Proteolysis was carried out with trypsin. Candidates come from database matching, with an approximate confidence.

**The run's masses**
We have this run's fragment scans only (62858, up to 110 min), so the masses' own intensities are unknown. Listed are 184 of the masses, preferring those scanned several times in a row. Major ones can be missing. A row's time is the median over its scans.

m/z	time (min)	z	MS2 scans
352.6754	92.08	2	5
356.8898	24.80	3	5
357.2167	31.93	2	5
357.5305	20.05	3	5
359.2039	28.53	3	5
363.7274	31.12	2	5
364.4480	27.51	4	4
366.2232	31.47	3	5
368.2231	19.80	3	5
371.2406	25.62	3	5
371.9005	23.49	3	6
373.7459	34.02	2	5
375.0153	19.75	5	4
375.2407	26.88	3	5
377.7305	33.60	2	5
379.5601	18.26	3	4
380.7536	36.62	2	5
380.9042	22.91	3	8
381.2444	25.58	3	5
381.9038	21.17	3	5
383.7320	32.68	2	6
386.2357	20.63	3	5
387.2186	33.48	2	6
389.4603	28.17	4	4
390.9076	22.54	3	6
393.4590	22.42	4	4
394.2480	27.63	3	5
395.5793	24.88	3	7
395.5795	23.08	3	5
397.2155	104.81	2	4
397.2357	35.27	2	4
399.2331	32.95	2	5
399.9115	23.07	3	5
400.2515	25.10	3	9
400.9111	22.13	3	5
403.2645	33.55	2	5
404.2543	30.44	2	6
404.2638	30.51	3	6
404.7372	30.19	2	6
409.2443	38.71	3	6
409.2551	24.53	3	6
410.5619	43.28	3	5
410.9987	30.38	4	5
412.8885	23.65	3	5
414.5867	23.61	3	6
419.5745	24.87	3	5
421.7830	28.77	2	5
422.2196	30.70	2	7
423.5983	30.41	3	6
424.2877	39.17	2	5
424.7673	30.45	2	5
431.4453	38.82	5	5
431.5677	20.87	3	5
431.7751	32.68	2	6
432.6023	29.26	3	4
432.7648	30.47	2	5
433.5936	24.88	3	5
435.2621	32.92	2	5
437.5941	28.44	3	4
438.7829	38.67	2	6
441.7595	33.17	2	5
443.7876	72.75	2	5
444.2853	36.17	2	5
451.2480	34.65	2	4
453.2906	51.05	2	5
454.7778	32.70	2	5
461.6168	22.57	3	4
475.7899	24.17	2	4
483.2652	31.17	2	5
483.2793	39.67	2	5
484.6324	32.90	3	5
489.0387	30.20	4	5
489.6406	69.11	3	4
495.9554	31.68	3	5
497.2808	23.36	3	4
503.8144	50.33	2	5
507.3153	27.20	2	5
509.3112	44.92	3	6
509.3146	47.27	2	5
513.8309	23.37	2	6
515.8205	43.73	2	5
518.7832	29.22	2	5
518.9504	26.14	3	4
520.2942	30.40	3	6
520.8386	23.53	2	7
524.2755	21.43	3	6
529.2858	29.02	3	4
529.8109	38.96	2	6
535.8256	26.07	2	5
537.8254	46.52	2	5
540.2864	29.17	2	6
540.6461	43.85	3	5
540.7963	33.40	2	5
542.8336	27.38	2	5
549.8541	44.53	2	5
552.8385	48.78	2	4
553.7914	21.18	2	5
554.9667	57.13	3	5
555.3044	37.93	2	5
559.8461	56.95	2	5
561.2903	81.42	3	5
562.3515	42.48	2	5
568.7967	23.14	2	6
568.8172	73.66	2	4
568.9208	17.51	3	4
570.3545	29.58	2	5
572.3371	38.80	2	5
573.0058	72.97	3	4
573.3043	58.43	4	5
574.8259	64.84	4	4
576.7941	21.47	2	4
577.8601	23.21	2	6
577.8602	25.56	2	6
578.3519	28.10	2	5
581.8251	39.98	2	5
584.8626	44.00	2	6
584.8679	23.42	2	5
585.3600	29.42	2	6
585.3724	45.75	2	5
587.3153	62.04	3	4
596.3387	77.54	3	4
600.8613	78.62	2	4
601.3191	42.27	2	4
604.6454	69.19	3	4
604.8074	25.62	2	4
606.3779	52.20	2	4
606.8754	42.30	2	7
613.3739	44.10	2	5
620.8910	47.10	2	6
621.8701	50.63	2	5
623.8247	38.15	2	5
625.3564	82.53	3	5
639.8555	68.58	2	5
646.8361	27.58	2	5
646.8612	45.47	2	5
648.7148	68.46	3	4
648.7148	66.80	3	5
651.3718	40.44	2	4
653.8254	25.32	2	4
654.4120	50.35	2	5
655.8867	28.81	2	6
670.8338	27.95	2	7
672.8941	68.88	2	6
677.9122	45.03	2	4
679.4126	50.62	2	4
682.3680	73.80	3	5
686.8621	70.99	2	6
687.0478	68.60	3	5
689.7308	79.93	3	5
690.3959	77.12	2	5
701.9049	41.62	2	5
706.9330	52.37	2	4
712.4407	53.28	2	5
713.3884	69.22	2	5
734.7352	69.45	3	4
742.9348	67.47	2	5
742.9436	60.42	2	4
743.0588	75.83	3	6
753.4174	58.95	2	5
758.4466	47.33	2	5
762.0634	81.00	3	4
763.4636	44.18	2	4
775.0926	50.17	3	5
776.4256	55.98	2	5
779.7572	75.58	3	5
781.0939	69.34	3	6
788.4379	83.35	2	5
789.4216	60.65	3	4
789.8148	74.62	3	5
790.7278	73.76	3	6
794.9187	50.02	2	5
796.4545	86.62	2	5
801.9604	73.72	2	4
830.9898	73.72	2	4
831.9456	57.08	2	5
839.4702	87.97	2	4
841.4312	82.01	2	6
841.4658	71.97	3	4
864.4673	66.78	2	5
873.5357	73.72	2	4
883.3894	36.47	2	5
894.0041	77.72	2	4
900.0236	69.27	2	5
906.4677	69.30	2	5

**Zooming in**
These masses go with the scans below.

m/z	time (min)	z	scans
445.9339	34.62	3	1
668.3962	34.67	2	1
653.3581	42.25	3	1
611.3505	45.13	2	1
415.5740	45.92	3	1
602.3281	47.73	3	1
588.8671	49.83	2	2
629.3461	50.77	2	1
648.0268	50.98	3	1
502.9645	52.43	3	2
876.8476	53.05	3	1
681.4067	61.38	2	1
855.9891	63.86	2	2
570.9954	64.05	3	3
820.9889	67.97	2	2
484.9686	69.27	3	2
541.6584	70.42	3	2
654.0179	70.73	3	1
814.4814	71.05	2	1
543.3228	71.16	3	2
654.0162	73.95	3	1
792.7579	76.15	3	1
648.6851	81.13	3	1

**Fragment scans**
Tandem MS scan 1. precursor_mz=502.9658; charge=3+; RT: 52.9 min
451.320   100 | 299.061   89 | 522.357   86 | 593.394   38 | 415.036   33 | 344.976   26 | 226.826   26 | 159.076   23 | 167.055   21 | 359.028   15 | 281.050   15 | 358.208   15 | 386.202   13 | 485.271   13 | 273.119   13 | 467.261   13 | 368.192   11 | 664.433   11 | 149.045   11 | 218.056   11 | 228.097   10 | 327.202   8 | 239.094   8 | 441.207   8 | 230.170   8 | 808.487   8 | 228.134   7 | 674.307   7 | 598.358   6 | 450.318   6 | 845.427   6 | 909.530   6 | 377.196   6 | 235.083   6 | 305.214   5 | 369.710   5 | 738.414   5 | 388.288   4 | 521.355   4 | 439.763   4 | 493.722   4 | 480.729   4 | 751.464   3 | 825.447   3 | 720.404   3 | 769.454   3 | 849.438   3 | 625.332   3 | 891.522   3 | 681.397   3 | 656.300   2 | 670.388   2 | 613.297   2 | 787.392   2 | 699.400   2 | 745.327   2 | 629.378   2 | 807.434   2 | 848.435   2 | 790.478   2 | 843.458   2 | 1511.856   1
Best candidate: none found

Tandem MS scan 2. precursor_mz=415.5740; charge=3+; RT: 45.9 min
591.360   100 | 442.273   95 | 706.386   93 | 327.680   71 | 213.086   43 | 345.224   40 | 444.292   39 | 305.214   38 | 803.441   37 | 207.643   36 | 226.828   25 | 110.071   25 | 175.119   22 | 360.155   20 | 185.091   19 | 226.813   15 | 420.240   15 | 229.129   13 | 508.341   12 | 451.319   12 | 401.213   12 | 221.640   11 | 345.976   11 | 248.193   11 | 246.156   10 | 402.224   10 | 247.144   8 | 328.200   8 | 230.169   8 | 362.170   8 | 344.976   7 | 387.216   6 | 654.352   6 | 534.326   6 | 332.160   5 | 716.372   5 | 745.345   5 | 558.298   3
Best candidate: [+304.2071]-HPDFVVAR
Confidence in the match: 0.99
Peak labels: 110.07 -> imm H; 175.12 -> y1; 185.09 -> int. PD-CO; 213.09 -> int. PD; 221.64 -> b1^2; 229.13 -> y2-NH3; 246.16 -> y2; 247.14 -> int. FV; 305.21 -> tag ion; 327.68 -> b3^2; 328.20 -> y3-NH3; 345.22 -> y3; 360.16 -> int. PDF; 362.17 -> int. DFV; 401.21 -> b4^2; 402.22 -> y7^2; 442.27 -> b1; 444.29 -> y4; 591.36 -> y5; 654.35 -> b3; 706.39 -> y6; 803.44 -> y7

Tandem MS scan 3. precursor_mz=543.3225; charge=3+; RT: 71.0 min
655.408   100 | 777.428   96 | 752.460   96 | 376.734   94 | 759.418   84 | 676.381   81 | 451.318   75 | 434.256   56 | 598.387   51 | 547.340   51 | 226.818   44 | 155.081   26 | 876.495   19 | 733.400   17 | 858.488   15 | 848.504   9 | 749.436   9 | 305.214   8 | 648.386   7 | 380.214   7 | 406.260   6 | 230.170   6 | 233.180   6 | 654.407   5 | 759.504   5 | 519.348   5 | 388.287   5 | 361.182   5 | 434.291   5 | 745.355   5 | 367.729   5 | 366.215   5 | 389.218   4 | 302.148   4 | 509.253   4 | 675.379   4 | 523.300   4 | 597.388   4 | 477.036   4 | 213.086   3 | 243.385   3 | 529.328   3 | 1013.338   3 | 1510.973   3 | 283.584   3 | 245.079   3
Best candidate: [+304.2071]-ELETVPGFK[+304.2071]
Confidence in the match: 0.99
Peak labels: 155.08 -> int. PG; 302.15 -> int. PGF; 305.21 -> tag ion; 376.73 -> y4^2; 406.26 -> a1; 434.26 -> b1; 434.29 -> y1-NH3; 451.32 -> y1; 519.35 -> a2; 529.33 -> b2-H2O; 547.34 -> b2; 598.39 -> y2; 648.39 -> a3; 655.41 -> y3; 676.38 -> b3; 749.44 -> a4; 752.46 -> y4; 759.42 -> b4-H2O; 777.43 -> b4; 848.50 -> a5; 858.49 -> b5-H2O; 876.50 -> b5

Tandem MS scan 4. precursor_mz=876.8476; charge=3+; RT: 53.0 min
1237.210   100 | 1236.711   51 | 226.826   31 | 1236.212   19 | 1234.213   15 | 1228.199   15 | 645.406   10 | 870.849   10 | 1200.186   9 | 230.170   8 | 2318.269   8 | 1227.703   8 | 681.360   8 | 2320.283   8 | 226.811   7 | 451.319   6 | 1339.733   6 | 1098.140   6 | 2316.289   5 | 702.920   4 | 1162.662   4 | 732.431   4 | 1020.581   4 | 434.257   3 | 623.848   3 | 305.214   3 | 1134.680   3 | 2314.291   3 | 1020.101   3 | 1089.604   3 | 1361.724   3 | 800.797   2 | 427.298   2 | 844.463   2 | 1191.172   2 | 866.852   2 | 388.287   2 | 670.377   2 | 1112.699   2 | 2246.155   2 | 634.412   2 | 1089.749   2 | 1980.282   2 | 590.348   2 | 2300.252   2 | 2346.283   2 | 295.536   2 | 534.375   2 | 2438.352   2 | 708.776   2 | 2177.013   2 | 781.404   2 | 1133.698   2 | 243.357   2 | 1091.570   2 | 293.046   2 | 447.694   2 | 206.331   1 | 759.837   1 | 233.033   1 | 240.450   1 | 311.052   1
Best candidate: [+304.2071]-EGVSK[+304.2071]DDAEALK[+304.2071]K[+304.2071] plus a sodium ion in place of a proton (+21.982 Da), site not determined
Confidence in the match: 0.40
Peak labels: 305.21 -> tag ion; 434.26 -> b1; 451.32 -> y1; 534.38 -> y4^2; 590.35 -> b3; 645.41 -> y6^2; 670.38 -> b7^2; 702.92 -> y7^2; 732.43 -> y12^3; 781.40 -> b9^2; 870.85 -> precursor-H2O^3; 1020.10 -> y10^2; 1089.60 -> b12^2; 1098.14 -> y12^2; 1339.73 -> b7

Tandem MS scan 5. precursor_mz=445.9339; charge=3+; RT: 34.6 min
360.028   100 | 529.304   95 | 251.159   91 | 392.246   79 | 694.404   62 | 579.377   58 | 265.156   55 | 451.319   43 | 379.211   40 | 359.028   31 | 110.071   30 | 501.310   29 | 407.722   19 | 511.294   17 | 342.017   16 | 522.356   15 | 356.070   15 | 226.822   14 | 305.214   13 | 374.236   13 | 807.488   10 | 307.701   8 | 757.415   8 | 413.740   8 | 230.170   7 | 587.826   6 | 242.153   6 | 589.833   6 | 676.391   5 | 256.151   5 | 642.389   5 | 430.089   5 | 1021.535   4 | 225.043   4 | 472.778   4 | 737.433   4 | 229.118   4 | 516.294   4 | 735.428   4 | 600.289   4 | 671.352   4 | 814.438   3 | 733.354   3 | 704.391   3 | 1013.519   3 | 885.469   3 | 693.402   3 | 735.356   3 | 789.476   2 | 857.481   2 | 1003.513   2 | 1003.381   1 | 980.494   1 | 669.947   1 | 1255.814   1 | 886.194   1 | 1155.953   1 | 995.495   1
Best candidate: [+304.2071]-SHLDGAK[+304.2071]
Confidence in the match: 0.99
Peak labels: 110.07 -> imm H; 229.12 -> int. LD; 256.15 -> b2-H2O^2; 265.16 -> b2^2; 305.21 -> tag ion; 379.21 -> b4^2; 392.25 -> b1; 407.72 -> b5^2; 451.32 -> y1; 472.78 -> y6^2; 501.31 -> a2; 511.29 -> b2-H2O; 522.36 -> y2; 529.30 -> b2; 579.38 -> y3; 642.39 -> b3; 676.39 -> y4-H2O; 694.40 -> y4; 757.42 -> b4; 789.48 -> y5-H2O; 807.49 -> y5; 814.44 -> b5; 857.48 -> a6; 885.47 -> b6

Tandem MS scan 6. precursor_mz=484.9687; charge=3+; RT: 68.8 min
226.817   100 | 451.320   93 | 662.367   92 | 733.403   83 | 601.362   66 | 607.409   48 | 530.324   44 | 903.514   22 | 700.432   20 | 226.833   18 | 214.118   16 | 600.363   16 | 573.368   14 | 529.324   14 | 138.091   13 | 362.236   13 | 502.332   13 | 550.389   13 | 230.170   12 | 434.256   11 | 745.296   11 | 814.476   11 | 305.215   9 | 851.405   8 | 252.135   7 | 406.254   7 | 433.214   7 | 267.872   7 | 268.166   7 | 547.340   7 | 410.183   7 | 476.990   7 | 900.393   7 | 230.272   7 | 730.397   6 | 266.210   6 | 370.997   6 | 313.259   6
Best candidate: [+304.2071]-ELDALGVK[+304.2071]
Confidence in the match: 0.99
Peak labels: 305.22 -> tag ion; 434.26 -> b1; 451.32 -> y1; 547.34 -> b2; 550.39 -> y2; 607.41 -> y3; 662.37 -> b3; 733.40 -> b4; 903.51 -> b6

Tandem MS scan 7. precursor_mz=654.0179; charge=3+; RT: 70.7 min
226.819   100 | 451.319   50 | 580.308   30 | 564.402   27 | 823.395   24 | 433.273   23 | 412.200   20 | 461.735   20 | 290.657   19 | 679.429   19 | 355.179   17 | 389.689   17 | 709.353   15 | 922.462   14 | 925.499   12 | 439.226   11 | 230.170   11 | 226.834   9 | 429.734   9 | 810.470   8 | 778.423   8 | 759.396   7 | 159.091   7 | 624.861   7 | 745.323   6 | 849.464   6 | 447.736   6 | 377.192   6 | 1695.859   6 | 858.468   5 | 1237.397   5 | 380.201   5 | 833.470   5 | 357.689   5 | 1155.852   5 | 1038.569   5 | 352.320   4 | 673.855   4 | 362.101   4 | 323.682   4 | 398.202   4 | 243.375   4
Best candidate: [+304.2071]-GAM[+15.9949]ENVIDMDLK[+304.2071]
Confidence in the match: 0.99
Peak labels: 362.10 -> int. DMD; 433.27 -> b2; 451.32 -> y1; 564.40 -> y2; 580.31 -> b3; 679.43 -> y3; 709.35 -> b4; 759.40 -> b5-CH4SO; 810.47 -> y4; 823.40 -> b5; 858.47 -> b6-CH4SO; 922.46 -> b6; 925.50 -> y5; 1038.57 -> y6

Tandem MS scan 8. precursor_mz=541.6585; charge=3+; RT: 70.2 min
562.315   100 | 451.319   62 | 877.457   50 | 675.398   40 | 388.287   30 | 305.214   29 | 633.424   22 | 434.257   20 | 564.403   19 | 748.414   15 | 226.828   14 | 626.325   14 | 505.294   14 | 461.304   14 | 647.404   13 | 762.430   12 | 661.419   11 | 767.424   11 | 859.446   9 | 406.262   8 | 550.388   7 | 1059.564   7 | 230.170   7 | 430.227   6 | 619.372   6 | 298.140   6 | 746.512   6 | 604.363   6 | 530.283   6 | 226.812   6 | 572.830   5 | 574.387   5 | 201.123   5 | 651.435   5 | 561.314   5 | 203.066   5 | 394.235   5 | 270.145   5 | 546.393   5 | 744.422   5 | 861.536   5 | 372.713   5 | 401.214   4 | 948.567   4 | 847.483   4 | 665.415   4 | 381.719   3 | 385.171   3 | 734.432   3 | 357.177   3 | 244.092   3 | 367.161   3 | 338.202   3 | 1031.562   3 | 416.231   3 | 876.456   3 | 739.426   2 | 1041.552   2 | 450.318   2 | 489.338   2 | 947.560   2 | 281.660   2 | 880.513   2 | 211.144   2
Best candidate: [+304.2071]-EAGLSDLS[-18.0106]LK[+304.2071]
Confidence in the match: 0.80
Peak labels: 201.12 -> int. LS; 203.07 -> int. SD; 298.14 -> int. DLS[-18.0106]; 305.21 -> tag ion; 385.17 -> int. SDLS[-18.0106]; 406.26 -> a1; 434.26 -> b1; 451.32 -> y1; 505.29 -> b2; 546.39 -> y2-H2O; 562.32 -> b3; 564.40 -> y2; 633.42 -> y3; 647.40 -> a4; 675.40 -> b4; 734.43 -> a5; 744.42 -> b5-H2O; 746.51 -> y4; 762.43 -> b5; 859.45 -> b6-H2O; 861.54 -> y5; 877.46 -> b6; 948.57 -> y6; 1031.56 -> a8; 1041.55 -> b8-H2O; 1059.56 -> b8

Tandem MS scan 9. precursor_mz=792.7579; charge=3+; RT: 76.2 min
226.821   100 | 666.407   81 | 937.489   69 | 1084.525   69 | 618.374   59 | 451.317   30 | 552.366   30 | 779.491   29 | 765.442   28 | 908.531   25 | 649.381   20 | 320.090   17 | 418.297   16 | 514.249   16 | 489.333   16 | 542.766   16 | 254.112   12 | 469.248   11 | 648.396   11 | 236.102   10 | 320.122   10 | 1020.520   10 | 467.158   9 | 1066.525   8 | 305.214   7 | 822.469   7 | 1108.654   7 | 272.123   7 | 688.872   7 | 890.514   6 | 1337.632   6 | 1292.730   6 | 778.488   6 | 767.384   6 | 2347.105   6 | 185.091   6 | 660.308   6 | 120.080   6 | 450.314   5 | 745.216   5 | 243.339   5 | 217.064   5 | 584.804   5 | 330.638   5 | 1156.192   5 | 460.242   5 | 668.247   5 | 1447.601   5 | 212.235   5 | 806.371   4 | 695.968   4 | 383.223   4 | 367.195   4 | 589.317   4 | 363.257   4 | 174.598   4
Best candidate: [+304.2071]-LAEFGDM[+15.9949]PSSLEINTK[+304.2071]
Confidence in the match: 0.99
Peak labels: 120.08 -> imm F; 185.09 -> int. PS; 254.11 -> int. PSS-H2O; 272.12 -> int. PSS; 305.21 -> tag ion; 320.09 -> int. GDM[+15.9949]; 320.12 -> int. FGD; 418.30 -> b1; 451.32 -> y1; 467.16 -> int. FGDM[+15.9949]; 489.33 -> b2; 514.25 -> int. PSSLE; 552.37 -> y2; 618.37 -> b3; 648.40 -> y3-H2O; 649.38 -> y3-NH3; 666.41 -> y3; 765.44 -> b4; 779.49 -> y4; 822.47 -> b5; 890.51 -> y5-H2O; 908.53 -> y5; 937.49 -> b6; 1020.52 -> b7-CH4SO; 1084.53 -> b7; 1108.65 -> y7; 1292.73 -> y9; 1337.63 -> b10-H2O

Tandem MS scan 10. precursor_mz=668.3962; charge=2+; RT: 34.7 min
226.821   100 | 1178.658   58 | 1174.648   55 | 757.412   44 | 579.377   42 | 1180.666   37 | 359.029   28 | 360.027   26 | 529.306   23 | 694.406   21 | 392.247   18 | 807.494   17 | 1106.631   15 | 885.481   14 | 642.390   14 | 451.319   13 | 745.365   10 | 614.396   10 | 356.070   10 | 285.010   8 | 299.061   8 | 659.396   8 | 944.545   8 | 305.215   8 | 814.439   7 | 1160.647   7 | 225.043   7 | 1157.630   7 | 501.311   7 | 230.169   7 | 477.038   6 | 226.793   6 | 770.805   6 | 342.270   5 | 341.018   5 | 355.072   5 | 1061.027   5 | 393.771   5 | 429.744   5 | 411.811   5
Same neutral mass as scan 5, at another charge and at about the same time. Recurring here: scan 5's b3, b4, b5, b6, y1, y3, y4 and y5.
Best candidate: [+304.2071]-SHLDGAK[+304.2071]
Confidence in the match: 0.99
Peak labels: 305.22 -> tag ion; 392.25 -> b1; 451.32 -> y1; 501.31 -> a2; 529.31 -> b2; 579.38 -> y3; 614.40 -> a3; 642.39 -> b3; 659.40 -> precursor-H2O^2; 694.41 -> y4; 757.41 -> b4; 807.49 -> y5; 814.44 -> b5; 885.48 -> b6; 944.55 -> y6

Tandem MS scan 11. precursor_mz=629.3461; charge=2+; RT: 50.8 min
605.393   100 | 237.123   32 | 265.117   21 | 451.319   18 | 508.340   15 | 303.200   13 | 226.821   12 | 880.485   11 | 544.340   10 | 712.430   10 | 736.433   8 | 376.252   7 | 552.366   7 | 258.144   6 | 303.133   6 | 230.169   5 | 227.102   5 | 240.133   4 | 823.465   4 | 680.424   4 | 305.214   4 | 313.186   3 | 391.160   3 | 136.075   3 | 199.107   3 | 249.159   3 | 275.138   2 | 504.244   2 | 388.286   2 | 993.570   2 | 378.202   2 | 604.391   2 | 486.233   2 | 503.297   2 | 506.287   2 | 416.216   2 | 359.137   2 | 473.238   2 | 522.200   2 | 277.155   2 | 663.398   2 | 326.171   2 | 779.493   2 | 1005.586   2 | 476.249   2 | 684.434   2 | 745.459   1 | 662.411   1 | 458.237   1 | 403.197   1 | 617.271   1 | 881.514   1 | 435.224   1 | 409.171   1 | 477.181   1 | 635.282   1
Best candidate: TYIGSMPGK[+304.2071]
Confidence in the match: 0.99
Peak labels: 136.08 -> imm Y; 237.12 -> a2; 240.13 -> int. IGS-H2O; 249.16 -> int. YI-CO; 258.14 -> int. IGS; 265.12 -> b2; 277.16 -> int. YI; 305.21 -> tag ion; 378.20 -> b3; 435.22 -> b4; 451.32 -> y1; 504.24 -> b5-H2O; 508.34 -> y2; 605.39 -> y3; 635.28 -> b6-H2O; 736.43 -> y4; 823.47 -> y5; 880.49 -> y6; 993.57 -> y7

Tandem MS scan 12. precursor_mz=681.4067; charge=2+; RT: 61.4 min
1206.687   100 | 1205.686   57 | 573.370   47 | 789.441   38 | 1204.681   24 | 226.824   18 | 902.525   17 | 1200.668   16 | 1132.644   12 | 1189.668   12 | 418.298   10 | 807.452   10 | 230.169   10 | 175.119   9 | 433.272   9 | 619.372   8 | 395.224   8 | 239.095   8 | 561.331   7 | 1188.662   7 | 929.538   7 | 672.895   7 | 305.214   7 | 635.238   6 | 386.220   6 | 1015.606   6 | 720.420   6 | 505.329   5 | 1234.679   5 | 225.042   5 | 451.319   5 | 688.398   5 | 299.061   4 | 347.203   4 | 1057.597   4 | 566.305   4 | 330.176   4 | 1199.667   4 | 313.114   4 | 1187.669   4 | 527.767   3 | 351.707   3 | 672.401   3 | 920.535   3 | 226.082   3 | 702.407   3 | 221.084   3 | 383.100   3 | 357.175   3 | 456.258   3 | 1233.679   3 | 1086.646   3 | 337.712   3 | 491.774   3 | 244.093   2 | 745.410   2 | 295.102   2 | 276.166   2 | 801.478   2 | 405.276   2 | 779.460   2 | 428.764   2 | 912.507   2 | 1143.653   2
Best candidate: [+304.2071]-QQLDLIATR
Confidence in the match: 0.99
Peak labels: 175.12 -> y1; 276.17 -> y2; 305.21 -> tag ion; 330.18 -> y3-NH3; 347.20 -> y3; 357.18 -> int. QLD; 405.28 -> a1; 433.27 -> b1; 561.33 -> b2; 573.37 -> y5; 672.40 -> precursor-H2O^2; 672.90 -> precursor-NH3^2; 688.40 -> y6; 789.44 -> b4; 801.48 -> y7; 902.53 -> b5; 912.51 -> y8-NH3; 929.54 -> y8; 1015.61 -> b6; 1086.65 -> b7

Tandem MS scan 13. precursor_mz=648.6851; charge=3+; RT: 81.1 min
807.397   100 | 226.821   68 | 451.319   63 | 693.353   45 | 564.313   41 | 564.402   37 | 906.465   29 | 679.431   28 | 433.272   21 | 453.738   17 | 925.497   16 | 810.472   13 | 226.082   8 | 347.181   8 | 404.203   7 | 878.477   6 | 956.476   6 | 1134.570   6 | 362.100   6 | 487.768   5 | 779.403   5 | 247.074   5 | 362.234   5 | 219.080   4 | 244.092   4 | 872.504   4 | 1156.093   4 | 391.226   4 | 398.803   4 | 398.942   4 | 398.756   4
Compared with scan 7, the neutral mass is about 16.00 Da lighter. Shared peaks include that scan's b2, y1, y2, y3, y4 and y5. Shifted by that mass: that scan's b3 to 564.31, b4 to 693.35, b5 to 807.40, b6 to 906.47.
Best candidate: [+304.2071]-GAMENVIDMDLK[+304.2071]
Confidence in the match: 0.99
Peak labels: 219.08 -> int. DM-CO; 226.08 -> int. EN-H2O; 244.09 -> int. EN; 247.07 -> int. DM; 362.10 -> int. DMD; 362.23 -> b1; 433.27 -> b2; 451.32 -> y1; 564.31 -> b3; 564.40 -> y2; 679.43 -> y3; 693.35 -> b4; 779.40 -> a5; 807.40 -> b5; 810.47 -> y4; 906.47 -> b6; 925.50 -> y5; 1134.57 -> b8

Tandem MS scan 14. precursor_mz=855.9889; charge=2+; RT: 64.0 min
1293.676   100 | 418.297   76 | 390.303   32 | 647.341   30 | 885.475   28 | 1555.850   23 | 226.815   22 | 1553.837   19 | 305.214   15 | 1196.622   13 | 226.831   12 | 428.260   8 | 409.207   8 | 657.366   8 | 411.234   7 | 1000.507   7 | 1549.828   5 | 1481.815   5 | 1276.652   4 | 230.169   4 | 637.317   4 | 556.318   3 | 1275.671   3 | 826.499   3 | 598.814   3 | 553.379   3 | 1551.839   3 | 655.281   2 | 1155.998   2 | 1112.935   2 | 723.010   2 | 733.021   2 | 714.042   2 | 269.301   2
Best candidate: [+304.2071]-LPPVDVETQPGVR
Confidence in the match: 0.99
Peak labels: 305.21 -> tag ion; 390.30 -> a1; 409.21 -> int. PPVD; 411.23 -> y4-NH3; 418.30 -> b1; 428.26 -> y4; 556.32 -> y5; 598.81 -> y11^2; 637.32 -> int. PPVDVE; 647.34 -> y12^2; 657.37 -> y6; 826.50 -> b5; 885.48 -> y8; 1000.51 -> y9; 1196.62 -> y11; 1275.67 -> y12-H2O; 1276.65 -> y12-NH3; 1293.68 -> y12

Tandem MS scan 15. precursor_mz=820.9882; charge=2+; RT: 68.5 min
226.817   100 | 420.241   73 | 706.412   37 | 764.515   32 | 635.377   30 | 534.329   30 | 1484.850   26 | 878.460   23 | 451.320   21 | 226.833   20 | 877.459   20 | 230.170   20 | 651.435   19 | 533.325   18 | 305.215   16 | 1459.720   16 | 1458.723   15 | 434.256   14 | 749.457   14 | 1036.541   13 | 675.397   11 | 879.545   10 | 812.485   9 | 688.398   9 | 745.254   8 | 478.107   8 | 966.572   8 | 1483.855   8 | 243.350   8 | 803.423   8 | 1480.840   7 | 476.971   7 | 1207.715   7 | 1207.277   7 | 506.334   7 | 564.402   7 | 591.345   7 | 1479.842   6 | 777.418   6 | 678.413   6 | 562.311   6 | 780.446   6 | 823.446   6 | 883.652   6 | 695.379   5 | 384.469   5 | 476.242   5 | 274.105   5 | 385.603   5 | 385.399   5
Best candidate: [+304.2071]-EAGLSDLSLK[+304.2071]
Confidence in the match: 0.99
Peak labels: 305.22 -> tag ion; 434.26 -> b1; 451.32 -> y1; 562.31 -> b3; 564.40 -> y2; 651.44 -> y3; 675.40 -> b4; 764.52 -> y4; 812.49 -> precursor-NH3^2; 877.46 -> b6; 879.55 -> y5; 966.57 -> y6; 1207.72 -> y9

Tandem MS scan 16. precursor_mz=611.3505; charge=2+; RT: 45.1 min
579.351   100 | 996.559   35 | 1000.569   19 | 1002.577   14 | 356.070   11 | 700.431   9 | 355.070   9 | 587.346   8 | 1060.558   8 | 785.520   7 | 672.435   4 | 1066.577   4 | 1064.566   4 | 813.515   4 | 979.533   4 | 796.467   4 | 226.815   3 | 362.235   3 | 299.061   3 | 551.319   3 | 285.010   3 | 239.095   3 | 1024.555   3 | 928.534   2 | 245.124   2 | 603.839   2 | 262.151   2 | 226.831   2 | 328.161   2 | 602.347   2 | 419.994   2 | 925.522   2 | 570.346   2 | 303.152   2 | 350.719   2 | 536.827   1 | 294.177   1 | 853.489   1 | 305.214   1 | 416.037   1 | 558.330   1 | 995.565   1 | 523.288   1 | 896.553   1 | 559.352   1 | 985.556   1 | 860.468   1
Best candidate: [+304.2071]-GPQIIM[+15.9949]SR
Confidence in the match: 0.90
Peak labels: 245.12 -> y2-NH3; 262.15 -> y2; 305.21 -> tag ion; 362.24 -> b1; 559.35 -> a3; 579.35 -> precursor-CH4SO^2; 587.35 -> b3; 602.35 -> precursor-H2O^2; 672.44 -> a4; 700.43 -> b4; 785.52 -> a5; 796.47 -> y7-CH4SO; 813.52 -> b5; 860.47 -> y7; 896.55 -> b6-CH4SO

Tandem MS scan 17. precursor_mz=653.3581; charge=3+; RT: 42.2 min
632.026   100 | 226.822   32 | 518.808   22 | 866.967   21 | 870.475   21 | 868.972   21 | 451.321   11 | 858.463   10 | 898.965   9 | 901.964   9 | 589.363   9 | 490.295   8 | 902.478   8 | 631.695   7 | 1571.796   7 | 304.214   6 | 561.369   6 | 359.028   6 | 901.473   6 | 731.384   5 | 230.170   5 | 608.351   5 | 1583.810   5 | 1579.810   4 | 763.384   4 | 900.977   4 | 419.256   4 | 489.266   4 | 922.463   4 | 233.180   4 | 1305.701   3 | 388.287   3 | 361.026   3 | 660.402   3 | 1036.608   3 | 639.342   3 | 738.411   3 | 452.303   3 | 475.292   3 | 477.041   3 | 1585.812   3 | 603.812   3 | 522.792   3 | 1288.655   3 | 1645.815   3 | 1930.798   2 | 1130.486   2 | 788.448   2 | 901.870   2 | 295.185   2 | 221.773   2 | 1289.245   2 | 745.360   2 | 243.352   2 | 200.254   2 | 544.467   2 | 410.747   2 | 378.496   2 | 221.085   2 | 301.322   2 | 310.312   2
Best candidate: [+304.2071]-NAVAM[+15.9949]DSLNDRK[+304.2071]
Confidence in the match: 0.99
Peak labels: 304.21 -> y2^2; 419.26 -> b1; 451.32 -> y1; 475.29 -> y5^2; 490.30 -> b2; 518.81 -> y6^2; 561.37 -> a3; 589.36 -> b3; 632.03 -> precursor-CH4SO^3; 660.40 -> b4; 858.46 -> b6-CH4SO; 922.46 -> b6; 1036.61 -> y6; 1305.70 -> y9-CH4SO

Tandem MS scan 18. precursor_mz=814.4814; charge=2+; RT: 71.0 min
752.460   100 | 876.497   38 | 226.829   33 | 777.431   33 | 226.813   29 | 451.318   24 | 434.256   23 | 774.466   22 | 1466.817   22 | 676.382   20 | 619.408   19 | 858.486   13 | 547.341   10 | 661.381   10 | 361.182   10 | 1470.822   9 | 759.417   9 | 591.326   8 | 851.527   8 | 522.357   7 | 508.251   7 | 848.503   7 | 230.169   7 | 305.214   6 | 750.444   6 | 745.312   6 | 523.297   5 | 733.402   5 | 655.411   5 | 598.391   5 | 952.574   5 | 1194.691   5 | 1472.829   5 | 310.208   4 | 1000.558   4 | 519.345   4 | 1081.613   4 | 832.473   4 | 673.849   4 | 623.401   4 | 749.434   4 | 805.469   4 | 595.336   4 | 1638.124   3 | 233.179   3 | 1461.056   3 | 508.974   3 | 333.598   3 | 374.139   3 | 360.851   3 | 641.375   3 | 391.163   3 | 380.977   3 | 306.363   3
Same neutral mass as scan 3, at another charge and at about the same time. Recurring here: scan 3's b2, b3, b4, b5, y1, y2, y3 and y4.
Best candidate: [+304.2071]-ELETVPGFK[+304.2071]
Confidence in the match: 0.99
Peak labels: 305.21 -> tag ion; 434.26 -> b1; 451.32 -> y1; 519.35 -> a2; 547.34 -> b2; 598.39 -> y2; 655.41 -> y3; 676.38 -> b3; 749.43 -> a4; 752.46 -> y4; 759.42 -> b4-H2O; 777.43 -> b4; 805.47 -> precursor-H2O^2; 848.50 -> a5; 851.53 -> y5; 858.49 -> b5-H2O; 876.50 -> b5; 952.57 -> y6; 1081.61 -> y7; 1194.69 -> y8

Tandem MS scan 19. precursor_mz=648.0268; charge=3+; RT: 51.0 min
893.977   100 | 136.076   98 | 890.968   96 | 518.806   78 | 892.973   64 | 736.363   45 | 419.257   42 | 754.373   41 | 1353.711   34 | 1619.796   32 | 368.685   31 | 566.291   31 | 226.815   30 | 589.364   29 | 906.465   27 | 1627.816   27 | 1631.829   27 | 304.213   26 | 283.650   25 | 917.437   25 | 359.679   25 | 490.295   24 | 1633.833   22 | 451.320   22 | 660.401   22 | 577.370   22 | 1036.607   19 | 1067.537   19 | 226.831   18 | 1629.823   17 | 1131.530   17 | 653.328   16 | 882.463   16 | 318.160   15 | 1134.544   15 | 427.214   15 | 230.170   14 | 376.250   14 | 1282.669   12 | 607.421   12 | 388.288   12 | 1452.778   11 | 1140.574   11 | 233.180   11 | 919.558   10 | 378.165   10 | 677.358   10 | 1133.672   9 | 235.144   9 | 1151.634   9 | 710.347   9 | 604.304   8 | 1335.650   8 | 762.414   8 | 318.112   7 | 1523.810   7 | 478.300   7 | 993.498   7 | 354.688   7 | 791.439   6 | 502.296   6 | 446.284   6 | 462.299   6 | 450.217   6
Compared with scan 17, the neutral mass is about 15.99 Da lighter. Shared peaks include that scan's b1, b2, b3, b4, y1, y2^2, y6 and y6^2. Moved by the same mass: that scan's b6 to 906.47.
Best candidate: [+304.2071]-NAVAMDSLNDRK[+304.2071]
Confidence in the match: 0.99
Peak labels: 304.21 -> y2^2; 318.11 -> int. AMD; 419.26 -> b1; 451.32 -> y1; 462.30 -> a2; 490.30 -> b2; 518.81 -> y6^2; 589.36 -> b3; 607.42 -> y2; 660.40 -> b4; 677.36 -> y9^2; 762.41 -> y11^2; 791.44 -> b5; 906.47 -> b6; 993.50 -> b7; 1036.61 -> y6; 1151.63 -> y7; 1282.67 -> y8; 1335.65 -> b10; 1353.71 -> y9; 1452.78 -> y10; 1523.81 -> y11

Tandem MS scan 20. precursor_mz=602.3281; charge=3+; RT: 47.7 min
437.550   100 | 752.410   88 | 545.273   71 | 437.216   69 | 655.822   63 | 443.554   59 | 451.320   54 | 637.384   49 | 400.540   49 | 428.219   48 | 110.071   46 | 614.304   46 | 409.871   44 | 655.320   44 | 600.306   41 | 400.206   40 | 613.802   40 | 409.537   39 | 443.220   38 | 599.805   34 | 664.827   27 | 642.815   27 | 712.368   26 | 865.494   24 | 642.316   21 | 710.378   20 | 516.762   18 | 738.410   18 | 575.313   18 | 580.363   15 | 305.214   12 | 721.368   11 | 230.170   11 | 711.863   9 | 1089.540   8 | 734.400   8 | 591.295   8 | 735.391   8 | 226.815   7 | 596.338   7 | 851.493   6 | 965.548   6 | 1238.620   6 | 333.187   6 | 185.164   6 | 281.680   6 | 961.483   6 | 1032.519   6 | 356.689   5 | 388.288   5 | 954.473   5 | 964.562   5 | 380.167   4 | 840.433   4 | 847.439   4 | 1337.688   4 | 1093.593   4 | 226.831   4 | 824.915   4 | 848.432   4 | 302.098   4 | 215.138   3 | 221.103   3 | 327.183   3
Best candidate: [+304.2071]-YVGGGLNQHIESAR
Confidence in the match: 0.90
Peak labels: 110.07 -> imm H; 305.21 -> tag ion; 333.19 -> y3; 356.69 -> y6^2; 575.31 -> y5; 712.37 -> y6; 738.41 -> b5; 840.43 -> y7; 851.49 -> b6; 954.47 -> y8; 1093.59 -> b8; 1238.62 -> y12; 1337.69 -> y13

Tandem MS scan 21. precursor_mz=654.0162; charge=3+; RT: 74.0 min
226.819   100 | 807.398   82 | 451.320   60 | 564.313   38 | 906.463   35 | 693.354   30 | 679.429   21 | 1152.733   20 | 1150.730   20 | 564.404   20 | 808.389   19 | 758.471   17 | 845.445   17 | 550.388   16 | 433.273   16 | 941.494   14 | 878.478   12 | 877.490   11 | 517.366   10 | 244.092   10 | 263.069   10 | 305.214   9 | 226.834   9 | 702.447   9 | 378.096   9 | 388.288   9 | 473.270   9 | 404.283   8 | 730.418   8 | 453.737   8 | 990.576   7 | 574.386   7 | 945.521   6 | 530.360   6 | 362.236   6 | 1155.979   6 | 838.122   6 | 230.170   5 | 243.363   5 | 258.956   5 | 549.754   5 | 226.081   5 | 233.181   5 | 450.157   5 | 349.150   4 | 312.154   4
The same precursor as scan 7, but 3 min later. A modification may sit on another residue here, which would move the fragments between the two sites. Recurring here: that scan's b2, y1, y2 and y3.
Best candidate: [+304.2071]-GAMENVIDM[+15.9949]DLK[+304.2071]
Confidence in the match: 0.99
Peak labels: 226.08 -> int. EN-H2O; 244.09 -> int. EN; 263.07 -> int. DM[+15.9949]; 305.21 -> tag ion; 362.24 -> b1; 378.10 -> int. DM[+15.9949]D; 433.27 -> b2; 451.32 -> y1; 564.31 -> b3; 564.40 -> y2; 679.43 -> y3; 693.35 -> b4; 807.40 -> b5; 877.49 -> y5-CH4SO; 878.48 -> a6; 906.46 -> b6; 941.49 -> y5; 990.58 -> y6-CH4SO

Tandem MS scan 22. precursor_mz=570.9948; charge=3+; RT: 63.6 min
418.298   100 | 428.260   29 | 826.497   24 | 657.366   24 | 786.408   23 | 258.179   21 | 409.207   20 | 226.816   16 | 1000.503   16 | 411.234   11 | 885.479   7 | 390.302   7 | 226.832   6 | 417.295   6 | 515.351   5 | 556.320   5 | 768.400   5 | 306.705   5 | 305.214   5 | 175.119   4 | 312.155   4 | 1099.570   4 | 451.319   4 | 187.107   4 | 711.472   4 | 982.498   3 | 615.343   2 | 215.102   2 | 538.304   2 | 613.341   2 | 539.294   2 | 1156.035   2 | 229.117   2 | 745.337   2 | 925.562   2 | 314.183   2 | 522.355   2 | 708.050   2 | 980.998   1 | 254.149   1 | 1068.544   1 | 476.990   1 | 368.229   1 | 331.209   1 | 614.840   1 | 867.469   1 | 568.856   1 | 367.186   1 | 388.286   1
The same neutral mass as scan 14, at another charge and at about the same time. Recurring here: scan 14's b1, b5, y4, y5, y6, y8 and y9.
Best candidate: [+304.2071]-LPPVDVETQPGVR
Confidence in the match: 0.99
Peak labels: 175.12 -> y1; 187.11 -> int. VD-CO; 215.10 -> int. VD; 229.12 -> int. VE; 254.15 -> int. PGV; 305.21 -> tag ion; 312.16 -> int. PVD; 314.18 -> y3-NH3; 331.21 -> y3; 390.30 -> a1; 409.21 -> int. PPVD; 411.23 -> y4-NH3; 418.30 -> b1; 428.26 -> y4; 515.35 -> b2; 539.29 -> y5-NH3; 556.32 -> y5; 657.37 -> y6; 711.47 -> b4; 768.40 -> y7-H2O; 786.41 -> y7; 826.50 -> b5; 867.47 -> y8-H2O; 885.48 -> y8; 925.56 -> b6; 982.50 -> y9-H2O; 1000.50 -> y9; 1099.57 -> y10

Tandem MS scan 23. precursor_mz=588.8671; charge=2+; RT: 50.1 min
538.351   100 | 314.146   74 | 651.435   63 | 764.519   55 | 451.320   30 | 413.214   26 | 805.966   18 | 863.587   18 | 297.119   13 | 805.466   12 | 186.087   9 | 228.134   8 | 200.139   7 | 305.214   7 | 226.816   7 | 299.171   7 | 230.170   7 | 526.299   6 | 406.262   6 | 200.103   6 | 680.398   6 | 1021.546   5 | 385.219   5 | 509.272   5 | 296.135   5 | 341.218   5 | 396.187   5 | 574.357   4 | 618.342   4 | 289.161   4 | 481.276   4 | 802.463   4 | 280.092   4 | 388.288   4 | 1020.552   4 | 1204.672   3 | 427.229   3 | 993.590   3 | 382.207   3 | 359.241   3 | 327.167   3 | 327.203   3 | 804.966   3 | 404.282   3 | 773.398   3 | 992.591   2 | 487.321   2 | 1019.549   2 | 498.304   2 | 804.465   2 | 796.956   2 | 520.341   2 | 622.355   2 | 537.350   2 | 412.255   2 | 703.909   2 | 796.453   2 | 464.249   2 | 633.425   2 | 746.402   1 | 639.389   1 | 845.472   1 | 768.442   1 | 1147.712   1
Best candidate: NAQVLISK[+304.2071]
Confidence in the match: 0.99
Peak labels: 186.09 -> b2; 200.10 -> int. AQ; 200.14 -> int. QV-CO; 228.13 -> int. QV; 296.14 -> b3-H2O; 297.12 -> b3-NH3; 299.17 -> int. AQV; 305.21 -> tag ion; 314.15 -> b3; 341.22 -> int. QVL; 385.22 -> a4; 396.19 -> b4-NH3; 412.26 -> int. AQVL; 413.21 -> b4; 451.32 -> y1; 487.32 -> y6-H2O^2; 498.30 -> a5; 509.27 -> b5-NH3; 520.34 -> y2-H2O; 526.30 -> b5; 538.35 -> y2; 622.36 -> b6-NH3; 633.43 -> y3-H2O; 651.44 -> y3; 764.52 -> y4; 863.59 -> y5

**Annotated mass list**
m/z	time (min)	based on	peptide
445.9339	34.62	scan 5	[+304.2071]-SHLDGAK[+304.2071]
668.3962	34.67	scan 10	[+304.2071]-SHLDGAK[+304.2071]
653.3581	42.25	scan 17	[+304.2071]-NAVAM[+15.9949]DSLNDRK[+304.2071]
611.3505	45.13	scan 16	[+304.2071]-GPQIIM[+15.9949]SR
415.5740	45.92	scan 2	[+304.2071]-HPDFVVAR
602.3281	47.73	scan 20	[+304.2071]-YVGGGLNQHIESAR
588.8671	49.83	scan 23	NAQVLISK[+304.2071]
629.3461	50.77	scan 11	TYIGSMPGK[+304.2071]
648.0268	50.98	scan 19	[+304.2071]-NAVAMDSLNDRK[+304.2071]
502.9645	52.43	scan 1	unlabelled
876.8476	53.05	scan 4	[+304.2071]-EGVSK[+304.2071]DDAEALK[+304.2071]K[+304.2071] with a sodium ion in place of a proton (+21.982 Da) (unlocalised) (only a guess)
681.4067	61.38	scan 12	[+304.2071]-QQLDLIATR
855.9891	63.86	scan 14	[+304.2071]-LPPVDVETQPGVR
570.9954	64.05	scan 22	[+304.2071]-LPPVDVETQPGVR
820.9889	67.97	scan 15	[+304.2071]-EAGLSDLSLK[+304.2071]
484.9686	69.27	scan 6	[+304.2071]-ELDALGVK[+304.2071]
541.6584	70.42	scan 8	[+304.2071]-EAGLSDLS[-18.0106]LK[+304.2071] (uncertain)
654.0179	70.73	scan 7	[+304.2071]-GAM[+15.9949]ENVIDMDLK[+304.2071]
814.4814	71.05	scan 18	[+304.2071]-ELETVPGFK[+304.2071]
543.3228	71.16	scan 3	[+304.2071]-ELETVPGFK[+304.2071]
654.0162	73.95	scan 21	[+304.2071]-GAMENVIDM[+15.9949]DLK[+304.2071]
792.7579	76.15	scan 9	[+304.2071]-LAEFGDM[+15.9949]PSSLEINTK[+304.2071]
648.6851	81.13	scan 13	[+304.2071]-GAMENVIDMDLK[+304.2071]